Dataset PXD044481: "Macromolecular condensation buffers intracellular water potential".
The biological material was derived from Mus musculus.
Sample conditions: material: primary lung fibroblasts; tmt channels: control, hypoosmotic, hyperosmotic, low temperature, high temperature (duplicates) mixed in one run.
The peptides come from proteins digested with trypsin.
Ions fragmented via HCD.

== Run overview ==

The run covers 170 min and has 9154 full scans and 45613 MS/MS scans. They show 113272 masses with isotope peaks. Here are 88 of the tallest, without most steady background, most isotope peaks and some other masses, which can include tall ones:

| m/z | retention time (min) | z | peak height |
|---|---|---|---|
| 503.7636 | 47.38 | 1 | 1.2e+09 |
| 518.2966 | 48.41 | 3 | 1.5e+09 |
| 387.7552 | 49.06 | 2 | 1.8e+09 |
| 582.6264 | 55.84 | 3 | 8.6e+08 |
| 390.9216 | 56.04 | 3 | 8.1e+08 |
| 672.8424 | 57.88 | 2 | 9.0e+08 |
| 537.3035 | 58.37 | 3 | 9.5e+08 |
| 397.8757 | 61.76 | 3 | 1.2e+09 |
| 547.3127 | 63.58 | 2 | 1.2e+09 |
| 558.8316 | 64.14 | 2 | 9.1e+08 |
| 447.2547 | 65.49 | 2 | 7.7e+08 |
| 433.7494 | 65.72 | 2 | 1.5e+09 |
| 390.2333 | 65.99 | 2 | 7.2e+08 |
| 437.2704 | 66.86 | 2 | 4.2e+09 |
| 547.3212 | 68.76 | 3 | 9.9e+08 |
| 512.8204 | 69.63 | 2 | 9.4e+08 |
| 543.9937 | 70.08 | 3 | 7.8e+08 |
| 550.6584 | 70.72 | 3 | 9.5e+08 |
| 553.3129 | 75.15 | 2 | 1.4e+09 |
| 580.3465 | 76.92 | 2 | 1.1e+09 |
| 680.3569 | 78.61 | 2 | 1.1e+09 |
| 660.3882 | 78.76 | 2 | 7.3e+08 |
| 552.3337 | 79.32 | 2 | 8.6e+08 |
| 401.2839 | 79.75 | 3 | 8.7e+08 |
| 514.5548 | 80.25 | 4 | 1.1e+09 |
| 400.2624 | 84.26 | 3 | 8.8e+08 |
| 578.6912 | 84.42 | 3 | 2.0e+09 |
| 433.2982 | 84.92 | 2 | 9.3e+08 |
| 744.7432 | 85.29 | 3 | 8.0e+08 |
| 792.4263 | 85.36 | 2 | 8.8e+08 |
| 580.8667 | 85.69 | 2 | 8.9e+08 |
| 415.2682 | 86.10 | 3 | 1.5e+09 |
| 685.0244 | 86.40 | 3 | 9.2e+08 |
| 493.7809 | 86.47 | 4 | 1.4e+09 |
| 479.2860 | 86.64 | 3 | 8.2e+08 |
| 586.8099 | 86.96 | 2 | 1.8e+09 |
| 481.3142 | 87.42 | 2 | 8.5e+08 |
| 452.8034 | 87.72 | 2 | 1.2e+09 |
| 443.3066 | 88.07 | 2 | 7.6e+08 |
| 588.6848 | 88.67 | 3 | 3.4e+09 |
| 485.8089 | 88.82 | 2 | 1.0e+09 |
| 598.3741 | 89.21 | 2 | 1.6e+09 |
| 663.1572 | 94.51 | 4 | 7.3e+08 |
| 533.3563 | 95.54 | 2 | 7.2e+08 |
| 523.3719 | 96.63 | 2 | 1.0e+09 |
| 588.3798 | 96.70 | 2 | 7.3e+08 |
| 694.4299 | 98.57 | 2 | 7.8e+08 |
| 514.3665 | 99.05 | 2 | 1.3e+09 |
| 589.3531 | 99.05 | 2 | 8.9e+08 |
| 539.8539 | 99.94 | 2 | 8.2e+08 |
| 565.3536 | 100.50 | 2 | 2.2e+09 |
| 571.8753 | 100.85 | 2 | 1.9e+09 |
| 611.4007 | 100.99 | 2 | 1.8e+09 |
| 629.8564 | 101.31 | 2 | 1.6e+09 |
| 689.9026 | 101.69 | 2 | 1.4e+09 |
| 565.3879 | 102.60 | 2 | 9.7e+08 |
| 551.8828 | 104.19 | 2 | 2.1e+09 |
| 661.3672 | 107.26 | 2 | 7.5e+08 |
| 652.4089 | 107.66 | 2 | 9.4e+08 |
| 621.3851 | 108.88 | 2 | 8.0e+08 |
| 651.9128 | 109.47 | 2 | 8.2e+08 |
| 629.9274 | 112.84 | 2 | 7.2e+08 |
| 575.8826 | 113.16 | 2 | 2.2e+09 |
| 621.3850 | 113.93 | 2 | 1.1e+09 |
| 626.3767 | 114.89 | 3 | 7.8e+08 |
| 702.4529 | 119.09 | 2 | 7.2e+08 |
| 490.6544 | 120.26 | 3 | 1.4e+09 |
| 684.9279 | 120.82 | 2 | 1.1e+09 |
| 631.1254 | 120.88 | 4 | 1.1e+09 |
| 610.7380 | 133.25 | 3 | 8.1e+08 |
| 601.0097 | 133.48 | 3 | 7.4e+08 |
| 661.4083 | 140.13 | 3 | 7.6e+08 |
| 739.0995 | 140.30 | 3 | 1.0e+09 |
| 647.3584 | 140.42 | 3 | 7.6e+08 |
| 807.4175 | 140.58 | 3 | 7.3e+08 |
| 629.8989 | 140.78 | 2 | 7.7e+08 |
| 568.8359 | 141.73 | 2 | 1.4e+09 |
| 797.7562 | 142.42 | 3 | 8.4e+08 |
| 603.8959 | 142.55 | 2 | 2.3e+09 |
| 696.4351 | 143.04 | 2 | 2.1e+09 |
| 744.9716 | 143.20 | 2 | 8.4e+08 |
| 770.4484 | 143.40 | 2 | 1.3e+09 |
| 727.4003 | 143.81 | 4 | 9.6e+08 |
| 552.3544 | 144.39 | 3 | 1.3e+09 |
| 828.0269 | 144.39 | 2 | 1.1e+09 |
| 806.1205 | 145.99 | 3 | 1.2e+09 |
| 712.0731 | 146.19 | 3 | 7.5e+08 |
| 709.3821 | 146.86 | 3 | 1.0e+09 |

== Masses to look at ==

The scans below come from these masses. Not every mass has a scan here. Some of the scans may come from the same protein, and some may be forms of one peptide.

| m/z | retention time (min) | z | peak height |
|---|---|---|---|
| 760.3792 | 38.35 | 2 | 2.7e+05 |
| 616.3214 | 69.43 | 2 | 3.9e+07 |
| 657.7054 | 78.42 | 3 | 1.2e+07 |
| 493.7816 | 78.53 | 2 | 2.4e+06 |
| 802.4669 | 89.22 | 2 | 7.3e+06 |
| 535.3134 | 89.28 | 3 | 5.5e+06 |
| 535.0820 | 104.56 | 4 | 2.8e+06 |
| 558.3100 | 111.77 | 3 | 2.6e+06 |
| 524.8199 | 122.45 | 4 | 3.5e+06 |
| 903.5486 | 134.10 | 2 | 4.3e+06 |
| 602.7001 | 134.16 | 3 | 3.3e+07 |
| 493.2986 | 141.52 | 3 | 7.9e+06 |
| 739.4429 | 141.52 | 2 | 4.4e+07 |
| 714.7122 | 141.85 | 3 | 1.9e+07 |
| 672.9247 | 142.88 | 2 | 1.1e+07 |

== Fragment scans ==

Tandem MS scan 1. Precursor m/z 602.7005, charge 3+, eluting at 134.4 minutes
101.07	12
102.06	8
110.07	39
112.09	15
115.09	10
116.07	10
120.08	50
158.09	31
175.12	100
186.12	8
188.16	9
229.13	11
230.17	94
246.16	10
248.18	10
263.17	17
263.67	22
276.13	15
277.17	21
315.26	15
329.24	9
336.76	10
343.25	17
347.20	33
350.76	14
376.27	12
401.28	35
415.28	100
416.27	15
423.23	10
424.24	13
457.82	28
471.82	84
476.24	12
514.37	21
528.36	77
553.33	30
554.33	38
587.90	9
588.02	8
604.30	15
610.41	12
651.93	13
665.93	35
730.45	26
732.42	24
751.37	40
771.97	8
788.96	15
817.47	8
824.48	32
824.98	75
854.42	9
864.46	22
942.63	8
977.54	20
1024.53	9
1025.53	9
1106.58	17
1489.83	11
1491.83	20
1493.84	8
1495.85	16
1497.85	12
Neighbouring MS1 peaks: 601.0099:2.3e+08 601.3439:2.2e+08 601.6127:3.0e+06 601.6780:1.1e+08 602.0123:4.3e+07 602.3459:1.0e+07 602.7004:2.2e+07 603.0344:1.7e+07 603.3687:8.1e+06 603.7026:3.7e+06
Possible identities:
* [TMT6plex]-LK[TMT6plex]ELIFQETAR, probability 0.99
From: Mitogen-activated protein kinase 3 (Mapk3, Q63844)
Explained peaks: 415.28 is b3++ | 175.12 is y1 | 230.17 is cleaved tag | 471.82 is b4++ | 528.36 is b5++ | 120.08 is immonium F | 751.37 is y6 | 665.93 is b7++ | 347.20 is y3 | 158.09 is y1-NH3 | 730.45 is b8++ | 732.42 is y10++ | 864.46 is y7 | 977.54 is y8 | 343.25 is b1 | 1106.58 is y9 | 112.09 is immonium R-NH3 | 315.26 is a1 | 276.13 is int. FQ | 604.30 is y5 | 350.76 is b2++ | 101.07 is immonium Q | 476.24 is y4 | 229.13 is y2-NH3 | 246.16 is y2 | 771.97 is b9-H2O++ | 942.63 is b4 | 102.06 is immonium E

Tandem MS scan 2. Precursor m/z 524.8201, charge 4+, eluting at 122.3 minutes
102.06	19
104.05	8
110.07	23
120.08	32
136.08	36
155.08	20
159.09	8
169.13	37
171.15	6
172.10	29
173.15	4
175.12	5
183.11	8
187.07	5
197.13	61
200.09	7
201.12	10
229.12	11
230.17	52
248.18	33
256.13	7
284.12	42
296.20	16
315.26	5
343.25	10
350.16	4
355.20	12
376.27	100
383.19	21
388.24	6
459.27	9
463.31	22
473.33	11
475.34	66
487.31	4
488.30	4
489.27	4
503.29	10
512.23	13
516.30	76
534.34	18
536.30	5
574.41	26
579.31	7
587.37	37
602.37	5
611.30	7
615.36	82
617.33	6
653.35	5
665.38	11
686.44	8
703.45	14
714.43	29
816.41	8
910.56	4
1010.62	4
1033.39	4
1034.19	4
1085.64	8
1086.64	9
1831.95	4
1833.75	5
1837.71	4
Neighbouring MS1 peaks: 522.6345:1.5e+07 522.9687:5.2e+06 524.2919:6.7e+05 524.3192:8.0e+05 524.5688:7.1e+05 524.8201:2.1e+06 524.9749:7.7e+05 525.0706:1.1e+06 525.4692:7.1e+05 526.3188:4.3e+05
Possible identities:
* [TMT6plex]-GTAGVVPVVPGEVEVVK[TMT6plex] selected as M+2, probability 0.99
From: Mitogen-activated protein kinase 3 (Mapk3, Q63844)
Explained peaks: 376.27 is y1 | 615.36 is b5 | 516.30 is b4 | 475.34 is y2 | 230.17 is cleaved tag | 284.12 is int. PGE | 587.37 is a5 | 714.43 is b6 | 574.41 is y3 | 383.19 is int. VPGE | 102.06 is immonium E | 296.20 is int. VVP | 703.45 is y4 | 512.23 is int. PGEVE | 459.27 is b3 | 1086.64 is y8 iso1 | 1085.64 is y8 | 686.44 is a6 | 579.31 is int. PVVPGE | 611.30 is int. PGEVEV | 388.24 is b2 | 488.30 is a4 | 910.56 is b8

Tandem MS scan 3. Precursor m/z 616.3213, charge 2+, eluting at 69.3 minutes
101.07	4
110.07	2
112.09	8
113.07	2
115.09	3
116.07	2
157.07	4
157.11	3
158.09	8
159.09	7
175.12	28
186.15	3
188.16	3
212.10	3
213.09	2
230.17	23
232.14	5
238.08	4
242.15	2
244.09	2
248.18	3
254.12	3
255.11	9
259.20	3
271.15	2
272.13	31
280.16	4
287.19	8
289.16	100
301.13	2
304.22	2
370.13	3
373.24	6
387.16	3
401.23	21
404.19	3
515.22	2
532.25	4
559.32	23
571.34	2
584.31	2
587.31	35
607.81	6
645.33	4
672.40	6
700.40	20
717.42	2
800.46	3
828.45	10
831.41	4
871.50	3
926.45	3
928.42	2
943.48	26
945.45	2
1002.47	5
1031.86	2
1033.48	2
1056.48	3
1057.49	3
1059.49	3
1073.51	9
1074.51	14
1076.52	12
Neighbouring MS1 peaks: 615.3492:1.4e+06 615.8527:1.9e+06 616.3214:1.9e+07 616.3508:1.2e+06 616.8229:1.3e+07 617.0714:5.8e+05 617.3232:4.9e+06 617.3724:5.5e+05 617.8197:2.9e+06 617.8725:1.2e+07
Possible identities:
* [TMT6plex]-GNWLQDNR, probability 0.99
From: RNA guanine-N7 methyltransferase activating subunit (Ramac, Q9CQY2)
Explained peaks: 289.16 is y2 | 587.31 is b3 | 272.13 is y2-NH3 | 175.12 is y1 | 943.48 is b6 | 230.17 is cleaved tag | 559.32 is a3 | 401.23 is b2 | 700.40 is b4 | 828.45 is b5 | 112.09 is immonium R-NH3 | 158.09 is y1-NH3 | 287.19 is b1 | 159.09 is immonium W | 373.24 is a2 | 607.81 is p-NH3++ | 672.40 is a4 | 645.33 is y5 | 101.07 is immonium Q | 532.25 is y4 | 831.41 is y6 | 259.20 is a1 | 387.16 is y3-NH3 | 404.19 is y3 | 926.45 is b6-NH3 | 157.11 is y1-H2O | 800.46 is a5 | 945.45 is y7 | 244.09 is int. QD | 515.22 is y4-NH3 | 301.13 is int. NW | 271.15 is y2-H2O | 242.15 is int. LQ | 928.42 is y7-NH3

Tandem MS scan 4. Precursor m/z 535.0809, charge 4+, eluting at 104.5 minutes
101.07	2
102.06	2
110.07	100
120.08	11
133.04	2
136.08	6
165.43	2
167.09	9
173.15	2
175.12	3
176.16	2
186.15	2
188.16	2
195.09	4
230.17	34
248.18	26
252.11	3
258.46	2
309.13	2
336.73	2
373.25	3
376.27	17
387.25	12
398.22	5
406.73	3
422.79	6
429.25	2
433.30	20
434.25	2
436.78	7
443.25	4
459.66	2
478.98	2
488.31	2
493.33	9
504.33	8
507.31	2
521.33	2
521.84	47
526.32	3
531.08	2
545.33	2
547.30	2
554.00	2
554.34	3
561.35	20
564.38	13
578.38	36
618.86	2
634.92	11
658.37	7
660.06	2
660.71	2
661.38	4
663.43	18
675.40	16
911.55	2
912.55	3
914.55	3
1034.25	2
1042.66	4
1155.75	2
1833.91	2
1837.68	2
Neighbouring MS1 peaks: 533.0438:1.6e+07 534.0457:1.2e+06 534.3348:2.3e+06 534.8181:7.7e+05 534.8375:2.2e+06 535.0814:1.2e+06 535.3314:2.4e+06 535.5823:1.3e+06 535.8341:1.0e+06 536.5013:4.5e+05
Possible identities:
* [TMT6plex]-K[TMT6plex]GEVLGLLGHNGAGK[TMT6plex], probability 0.99
From: ATP-binding cassette sub-family A member 9 (Abca9, Q8K449)
Explained peaks: 110.07 is immonium H | 521.84 is b6++ | 578.38 is b7++ | 230.17 is cleaved tag | 561.35 is y4 | 433.30 is y2 | 663.43 is b9++ | 376.27 is y1 | 675.40 is y5 | 387.25 is b3++ | 634.92 is b8++ | 167.09 is int. GH-CO | 493.33 is b5++ | 504.33 is y3 | 658.37 is y5-NH3 | 436.78 is b4++ | 398.22 is y6-NH3++ | 195.09 is int. GH | 1042.66 is b6 | 526.32 is b11+++ | 252.11 is int. HN | 406.73 is y6++ | 545.33 is b12+++ | 309.13 is int. GHN | 102.06 is immonium E | 488.31 is b10+++ | 1155.75 is b7

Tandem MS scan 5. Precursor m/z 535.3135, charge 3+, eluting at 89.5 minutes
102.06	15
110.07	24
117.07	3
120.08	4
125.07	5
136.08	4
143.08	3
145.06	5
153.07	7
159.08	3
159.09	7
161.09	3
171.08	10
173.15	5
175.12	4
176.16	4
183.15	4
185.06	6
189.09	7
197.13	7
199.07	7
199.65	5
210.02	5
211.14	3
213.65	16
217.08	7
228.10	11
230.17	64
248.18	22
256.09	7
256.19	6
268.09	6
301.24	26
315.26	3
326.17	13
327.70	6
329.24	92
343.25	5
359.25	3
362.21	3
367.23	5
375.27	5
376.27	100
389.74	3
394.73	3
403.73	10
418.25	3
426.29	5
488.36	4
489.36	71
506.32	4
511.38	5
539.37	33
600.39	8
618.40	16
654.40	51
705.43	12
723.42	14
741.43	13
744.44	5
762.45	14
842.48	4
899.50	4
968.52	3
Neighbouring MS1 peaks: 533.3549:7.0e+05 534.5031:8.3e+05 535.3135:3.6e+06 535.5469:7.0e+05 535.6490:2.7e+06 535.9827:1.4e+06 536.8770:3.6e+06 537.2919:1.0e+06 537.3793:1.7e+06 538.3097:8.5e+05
Possible identities:
* [TMT6plex]-VPLDSTGSELK[TMT6plex], probability 0.99
From: Ubiquitin domain-containing protein UBFD1 (Ubfd1, Q78JW9)
Explained peaks: 376.27 is y1 | 329.24 is b1 | 489.36 is y2 | 230.17 is cleaved tag | 654.40 is b4 | 539.37 is b3 | 301.24 is a1 | 618.40 is y3 | 102.06 is immonium E | 723.42 is b5-H2O | 762.45 is y5 | 326.17 is int. PLD | 741.43 is b5 | 705.43 is y4 | 171.08 is int. ST-H2O | 600.39 is y3-H2O | 199.07 is int. SE-H2O | 189.09 is int. ST | 217.08 is int. SE | 511.38 is a3 | 744.44 is y5-H2O | 145.06 is int. GS | 426.29 is b2 | 183.15 is int. PL-CO | 899.50 is b7 | 842.48 is b6 | 968.52 is b8-H2O | 159.08 is int. TG | 211.14 is int. PL | 161.09 is int. ST-CO | 359.25 is y1-NH3 | 117.07 is int. GS-CO

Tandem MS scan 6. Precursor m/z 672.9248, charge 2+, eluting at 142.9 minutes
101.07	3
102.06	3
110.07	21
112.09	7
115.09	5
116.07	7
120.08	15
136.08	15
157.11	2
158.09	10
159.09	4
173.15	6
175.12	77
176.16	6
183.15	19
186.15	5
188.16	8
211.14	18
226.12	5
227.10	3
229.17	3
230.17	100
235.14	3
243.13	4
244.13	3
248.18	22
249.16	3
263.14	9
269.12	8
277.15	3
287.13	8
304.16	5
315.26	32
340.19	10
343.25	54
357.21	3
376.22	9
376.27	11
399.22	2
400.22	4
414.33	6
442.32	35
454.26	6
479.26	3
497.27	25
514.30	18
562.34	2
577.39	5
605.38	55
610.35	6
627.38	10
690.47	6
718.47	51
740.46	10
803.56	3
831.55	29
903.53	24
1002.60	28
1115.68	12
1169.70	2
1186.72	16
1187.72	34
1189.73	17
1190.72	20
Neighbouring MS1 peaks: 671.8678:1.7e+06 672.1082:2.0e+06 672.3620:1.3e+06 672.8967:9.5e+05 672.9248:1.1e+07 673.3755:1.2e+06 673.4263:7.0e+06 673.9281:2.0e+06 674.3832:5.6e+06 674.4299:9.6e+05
Possible identities:
* [TMT6plex]-LVYILPLER, probability 0.99
From: ATP-binding cassette sub-family A member 9 (Abca9, Q8K449) (or a close relative)
Explained peaks: 230.17 is cleaved tag | 175.12 is y1 | 605.38 is b3 | 343.25 is b1 | 718.47 is b4 | 442.32 is b2 | 315.26 is a1 | 831.55 is b5 | 1002.60 is y8 | 497.27 is y4-NH3 | 903.53 is y7 | 183.15 is int. LP-CO | 514.30 is y4 | 211.14 is int. LP | 136.08 is immonium Y | 340.19 is int. PLE | 627.38 is y5 | 740.46 is y6 | 158.09 is y1-NH3 | 376.22 is int. VYI | 263.14 is int. VY | 287.13 is y2-NH3 | 112.09 is immonium R-NH3 | 414.33 is a2 | 690.47 is a4 | 610.35 is y5-NH3 | 577.39 is a3 | 304.16 is y2 | 400.22 is y3-NH3 | 243.13 is int. LE | 102.06 is immonium E | 277.15 is int. YI | 249.16 is int. YI-CO | 803.56 is a5 | 235.14 is int. VY-CO | 157.11 is y1-H2O

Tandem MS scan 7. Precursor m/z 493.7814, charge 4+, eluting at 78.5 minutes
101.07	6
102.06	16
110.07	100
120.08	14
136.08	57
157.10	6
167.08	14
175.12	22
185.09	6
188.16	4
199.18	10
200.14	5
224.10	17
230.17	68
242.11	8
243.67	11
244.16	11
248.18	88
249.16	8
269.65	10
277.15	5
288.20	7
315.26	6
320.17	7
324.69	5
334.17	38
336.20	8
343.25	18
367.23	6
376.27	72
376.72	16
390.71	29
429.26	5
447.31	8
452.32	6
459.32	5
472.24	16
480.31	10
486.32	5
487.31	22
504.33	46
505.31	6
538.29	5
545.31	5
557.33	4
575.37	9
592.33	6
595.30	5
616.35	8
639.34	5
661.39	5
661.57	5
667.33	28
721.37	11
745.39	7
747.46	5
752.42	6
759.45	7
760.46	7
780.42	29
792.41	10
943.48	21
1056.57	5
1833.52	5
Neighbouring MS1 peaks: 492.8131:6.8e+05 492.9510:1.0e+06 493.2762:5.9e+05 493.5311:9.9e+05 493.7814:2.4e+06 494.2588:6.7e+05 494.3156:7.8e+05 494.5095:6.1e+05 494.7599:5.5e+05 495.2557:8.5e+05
Possible identities:
* [TMT6plex]-HGNEIYIAPSGVQK[TMT6plex] selected as M+1, probability 0.99
From: Methylthioribulose-1-phosphate dehydratase (Apip, Q9WVQ5)
Explained peaks: 110.07 is immonium H | 376.27 is y1 | 230.17 is cleaved tag | 136.08 is immonium Y | 504.33 is y2 | 334.17 is b4++ | 780.42 is b5 | 390.71 is b5++ | 667.33 is b4 | 487.31 is y2-NH3 | 943.48 is b6 | 224.10 is int. PSG-H2O | 472.24 is b6++ | 102.06 is immonium E | 167.08 is int. PS-H2O | 244.16 is y2-NH3++ | 269.65 is b3++ | 242.11 is int. PSG | 249.16 is int. IY-CO | 367.23 is b1 | 185.09 is int. PS | 101.07 is immonium Q | 157.10 is int. GV | 752.42 is a5 | 486.32 is y2-H2O | 538.29 is b3 | 277.15 is int. IY | 1056.57 is b7 | 747.46 is y5 | 639.34 is a4

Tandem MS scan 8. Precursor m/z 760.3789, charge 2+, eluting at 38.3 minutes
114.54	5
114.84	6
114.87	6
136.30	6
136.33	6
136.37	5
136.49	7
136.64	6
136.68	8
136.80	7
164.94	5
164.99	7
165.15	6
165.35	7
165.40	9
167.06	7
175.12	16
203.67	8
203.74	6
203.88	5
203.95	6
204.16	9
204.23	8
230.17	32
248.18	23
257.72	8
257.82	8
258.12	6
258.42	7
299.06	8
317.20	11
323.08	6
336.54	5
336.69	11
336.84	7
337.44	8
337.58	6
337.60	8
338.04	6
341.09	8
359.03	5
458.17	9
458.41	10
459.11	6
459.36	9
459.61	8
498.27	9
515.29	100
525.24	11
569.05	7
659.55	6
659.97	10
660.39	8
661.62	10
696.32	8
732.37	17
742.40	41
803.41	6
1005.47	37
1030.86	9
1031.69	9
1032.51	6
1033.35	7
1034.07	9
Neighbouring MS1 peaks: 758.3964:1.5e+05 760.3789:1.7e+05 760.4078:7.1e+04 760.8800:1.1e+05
Possible identities:
* [TMT6plex]-SVNSDASDPGSVR, probability 0.90
From: Zinc finger protein 280D (Znf280d, Q68FE8)
Explained peaks: 515.29 is y5 | 1005.47 is b8 | 230.17 is cleaved tag | 732.37 is b5 | 175.12 is y1 | 317.20 is b1 | 498.27 is y5-NH3 | 803.41 is b6

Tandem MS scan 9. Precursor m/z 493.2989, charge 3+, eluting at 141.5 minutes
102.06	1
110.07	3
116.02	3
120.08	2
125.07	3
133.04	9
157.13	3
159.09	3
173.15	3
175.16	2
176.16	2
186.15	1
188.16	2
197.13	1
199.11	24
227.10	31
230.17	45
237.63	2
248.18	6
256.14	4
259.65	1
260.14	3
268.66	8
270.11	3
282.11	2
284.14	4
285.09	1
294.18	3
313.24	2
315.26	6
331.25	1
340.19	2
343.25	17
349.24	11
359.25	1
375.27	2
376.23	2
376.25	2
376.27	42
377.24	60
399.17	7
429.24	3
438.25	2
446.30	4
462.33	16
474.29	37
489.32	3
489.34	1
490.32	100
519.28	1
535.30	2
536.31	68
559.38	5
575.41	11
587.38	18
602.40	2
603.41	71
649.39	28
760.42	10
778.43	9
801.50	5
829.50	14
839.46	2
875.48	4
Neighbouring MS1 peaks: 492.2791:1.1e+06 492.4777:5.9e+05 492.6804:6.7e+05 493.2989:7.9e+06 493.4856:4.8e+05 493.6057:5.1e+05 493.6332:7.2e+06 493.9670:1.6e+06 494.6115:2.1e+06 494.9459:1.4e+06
Possible identities:
* [TMT6plex]-FLIPELC[Carbamidomethyl]K[TMT6plex], probability 0.99
From: Methylthioribulose-1-phosphate dehydratase (Apip, Q9WVQ5)
Explained peaks: 490.32 is b2 | 603.41 is b3 | 536.31 is y2 | 377.24 is b1 | 230.17 is cleaved tag | 376.27 is y1 | 227.10 is int. PE | 649.39 is y3 | 199.11 is int. PE-CO | 462.33 is a2 | 829.50 is b5 | 349.24 is a1 | 575.41 is a3 | 760.42 is y4-H2O | 778.43 is y4 | 133.04 is immonium C(cam) | 268.66 is y2++ | 801.50 is a5 | 875.48 is y5 | 260.14 is y2-NH3++ | 429.24 is y5-H2O++ | 340.19 is int. IPE | 120.08 is immonium F | 438.25 is y5++ | 519.28 is y2-NH3 | 359.25 is y1-NH3 | 102.06 is immonium E

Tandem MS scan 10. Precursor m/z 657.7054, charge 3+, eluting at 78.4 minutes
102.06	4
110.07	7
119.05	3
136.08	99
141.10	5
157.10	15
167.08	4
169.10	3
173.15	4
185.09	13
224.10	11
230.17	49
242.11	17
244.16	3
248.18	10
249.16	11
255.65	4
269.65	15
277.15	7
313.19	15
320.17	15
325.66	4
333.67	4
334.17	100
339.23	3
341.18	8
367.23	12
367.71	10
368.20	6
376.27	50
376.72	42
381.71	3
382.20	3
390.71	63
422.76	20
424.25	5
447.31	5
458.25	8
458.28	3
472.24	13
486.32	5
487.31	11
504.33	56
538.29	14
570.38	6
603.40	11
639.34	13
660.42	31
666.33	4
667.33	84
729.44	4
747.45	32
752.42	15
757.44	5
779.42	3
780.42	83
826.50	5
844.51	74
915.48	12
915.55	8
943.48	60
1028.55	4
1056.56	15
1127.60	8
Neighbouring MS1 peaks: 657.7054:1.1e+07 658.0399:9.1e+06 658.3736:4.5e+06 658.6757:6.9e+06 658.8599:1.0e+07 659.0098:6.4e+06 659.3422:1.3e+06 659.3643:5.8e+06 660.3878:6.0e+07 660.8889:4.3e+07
Possible identities:
* [TMT6plex]-HGNEIYIAPSGVQK[TMT6plex], probability 0.99
From: Methylthioribulose-1-phosphate dehydratase (Apip, Q9WVQ5)
Explained peaks: 334.17 is b4++ | 136.08 is immonium Y | 667.33 is b4 | 780.42 is b5 | 844.51 is y6 | 390.71 is b5++ | 943.48 is b6 | 504.33 is y2 | 376.27 is y1 | 230.17 is cleaved tag | 747.45 is y5 | 660.42 is y4 | 422.76 is y6++ | 242.11 is int. PSG | 752.42 is a5 | 1056.56 is b7 | 269.65 is b3++ | 157.10 is int. GV | 538.29 is b3 | 472.24 is b6++ | 639.34 is a4 | 185.09 is int. PS | 367.23 is b1 | 915.48 is a6 | 249.16 is int. IY-CO | 487.31 is y2-NH3 | 224.10 is int. PSG-H2O | 603.40 is y3 | 341.18 is int. PSGV | 915.55 is y7 | 1127.60 is b8 | 110.07 is immonium H | 277.15 is int. IY | 141.10 is int. AP-CO | 826.50 is y6-H2O | 424.25 is b2 | 486.32 is y2-H2O | 729.44 is y5-H2O | 102.06 is immonium E | 167.08 is int. PS-H2O | 325.66 is b4-NH3++ | 169.10 is int. AP | 458.28 is y7++ | 382.20 is b5-NH3++ | 339.23 is a1 | 381.71 is b5-H2O++ | 244.16 is y2-NH3++

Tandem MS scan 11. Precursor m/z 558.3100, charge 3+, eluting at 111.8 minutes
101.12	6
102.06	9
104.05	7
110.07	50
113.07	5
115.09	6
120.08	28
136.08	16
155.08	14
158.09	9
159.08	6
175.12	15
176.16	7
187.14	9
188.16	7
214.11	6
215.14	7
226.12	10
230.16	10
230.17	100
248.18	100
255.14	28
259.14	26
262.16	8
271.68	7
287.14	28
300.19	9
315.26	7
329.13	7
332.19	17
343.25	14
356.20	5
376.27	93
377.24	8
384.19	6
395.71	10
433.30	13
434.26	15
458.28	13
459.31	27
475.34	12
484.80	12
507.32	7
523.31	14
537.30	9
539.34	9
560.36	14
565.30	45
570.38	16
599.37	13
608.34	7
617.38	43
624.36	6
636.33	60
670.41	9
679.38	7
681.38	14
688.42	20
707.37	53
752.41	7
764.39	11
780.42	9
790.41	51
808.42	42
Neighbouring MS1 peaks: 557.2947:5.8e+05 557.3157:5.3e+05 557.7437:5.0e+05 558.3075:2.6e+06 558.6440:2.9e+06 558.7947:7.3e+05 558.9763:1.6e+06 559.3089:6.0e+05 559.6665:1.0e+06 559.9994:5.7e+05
Possible identities:
* [TMT6plex]-FGMAATLAGTM[Oxidation]K[TMT6plex], probability 0.99
From: Very long-chain specific acyl-CoA dehydrogenase, mitochondrial (Acadvl, P50544)
Explained peaks: 230.17 is cleaved tag | 376.27 is y1 | 636.33 is b4 | 707.37 is b5 | 790.41 is b6-H2O | 565.30 is b3 | 617.38 is y4-CH4SO | 808.42 is b6 | 120.08 is immonium F | 459.31 is y2-CH4SO | 688.42 is y5-CH4SO | 332.19 is y4-H2O++ | 434.26 is b2 | 523.31 is y2 | 560.36 is y3-CH4SO | 681.38 is y4 | 230.16 is y2-CH4SO++ | 537.30 is a3 | 780.42 is a6 | 262.16 is y2++ | 377.24 is b1 | 608.34 is a4 | 104.05 is immonium M | 752.41 is y5 | 679.38 is a5 | 624.36 is y3

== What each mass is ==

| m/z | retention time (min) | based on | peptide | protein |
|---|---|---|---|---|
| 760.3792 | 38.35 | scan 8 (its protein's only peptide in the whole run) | [TMT6plex]-SVNSDASDPGSVR | Znf280d (rests on one peptide) |
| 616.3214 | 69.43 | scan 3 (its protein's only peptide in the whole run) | [TMT6plex]-GNWLQDNR | Ramac (rests on one peptide) |
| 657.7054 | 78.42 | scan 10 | [TMT6plex]-HGNEIYIAPSGVQK[TMT6plex] | Apip |
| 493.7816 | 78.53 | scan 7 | [TMT6plex]-HGNEIYIAPSGVQK[TMT6plex] selected as M+1 | Apip |
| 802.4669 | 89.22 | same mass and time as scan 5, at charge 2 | [TMT6plex]-VPLDSTGSELK[TMT6plex] | Ubfd1 |
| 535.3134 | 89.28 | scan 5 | [TMT6plex]-VPLDSTGSELK[TMT6plex] | Ubfd1 |
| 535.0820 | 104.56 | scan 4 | [TMT6plex]-K[TMT6plex]GEVLGLLGHNGAGK[TMT6plex] | Abca9 |
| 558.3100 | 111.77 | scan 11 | [TMT6plex]-FGMAATLAGTM[Oxidation]K[TMT6plex] | Acadvl |
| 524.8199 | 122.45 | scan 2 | [TMT6plex]-GTAGVVPVVPGEVEVVK[TMT6plex] selected as M+2 | Mapk3 |
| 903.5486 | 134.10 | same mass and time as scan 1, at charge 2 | [TMT6plex]-LK[TMT6plex]ELIFQETAR | Mapk3 |
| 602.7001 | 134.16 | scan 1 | [TMT6plex]-LK[TMT6plex]ELIFQETAR | Mapk3 |
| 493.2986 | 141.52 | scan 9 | [TMT6plex]-FLIPELC[Carbamidomethyl]K[TMT6plex] | Apip |
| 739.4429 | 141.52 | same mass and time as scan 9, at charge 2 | [TMT6plex]-FLIPELC[Carbamidomethyl]K[TMT6plex] | Apip |
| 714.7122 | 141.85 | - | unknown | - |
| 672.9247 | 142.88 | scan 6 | [TMT6plex]-LVYILPLER | Abca9 (or a close relative) |

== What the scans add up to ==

- Scans 1 and 2: 2 peptides of Mitogen-activated protein kinase 3 (Mapk3, Q63844). These scans cover residues 17-33 and 361-371 of its 380 residues.
- Scans 4 and 6: 2 peptides of ATP-binding cassette sub-family A member 9 (Abca9, Q8K449). These scans cover residues 747-755 and 1317-1331 of its 1623 residues. 1 of the peptides could also come from a close relative.
- Scans 7, 9 and 10: 2 peptides of Methylthioribulose-1-phosphate dehydratase (Apip, Q9WVQ5). These scans cover residues 25-32 and 51-64 of its 241 residues.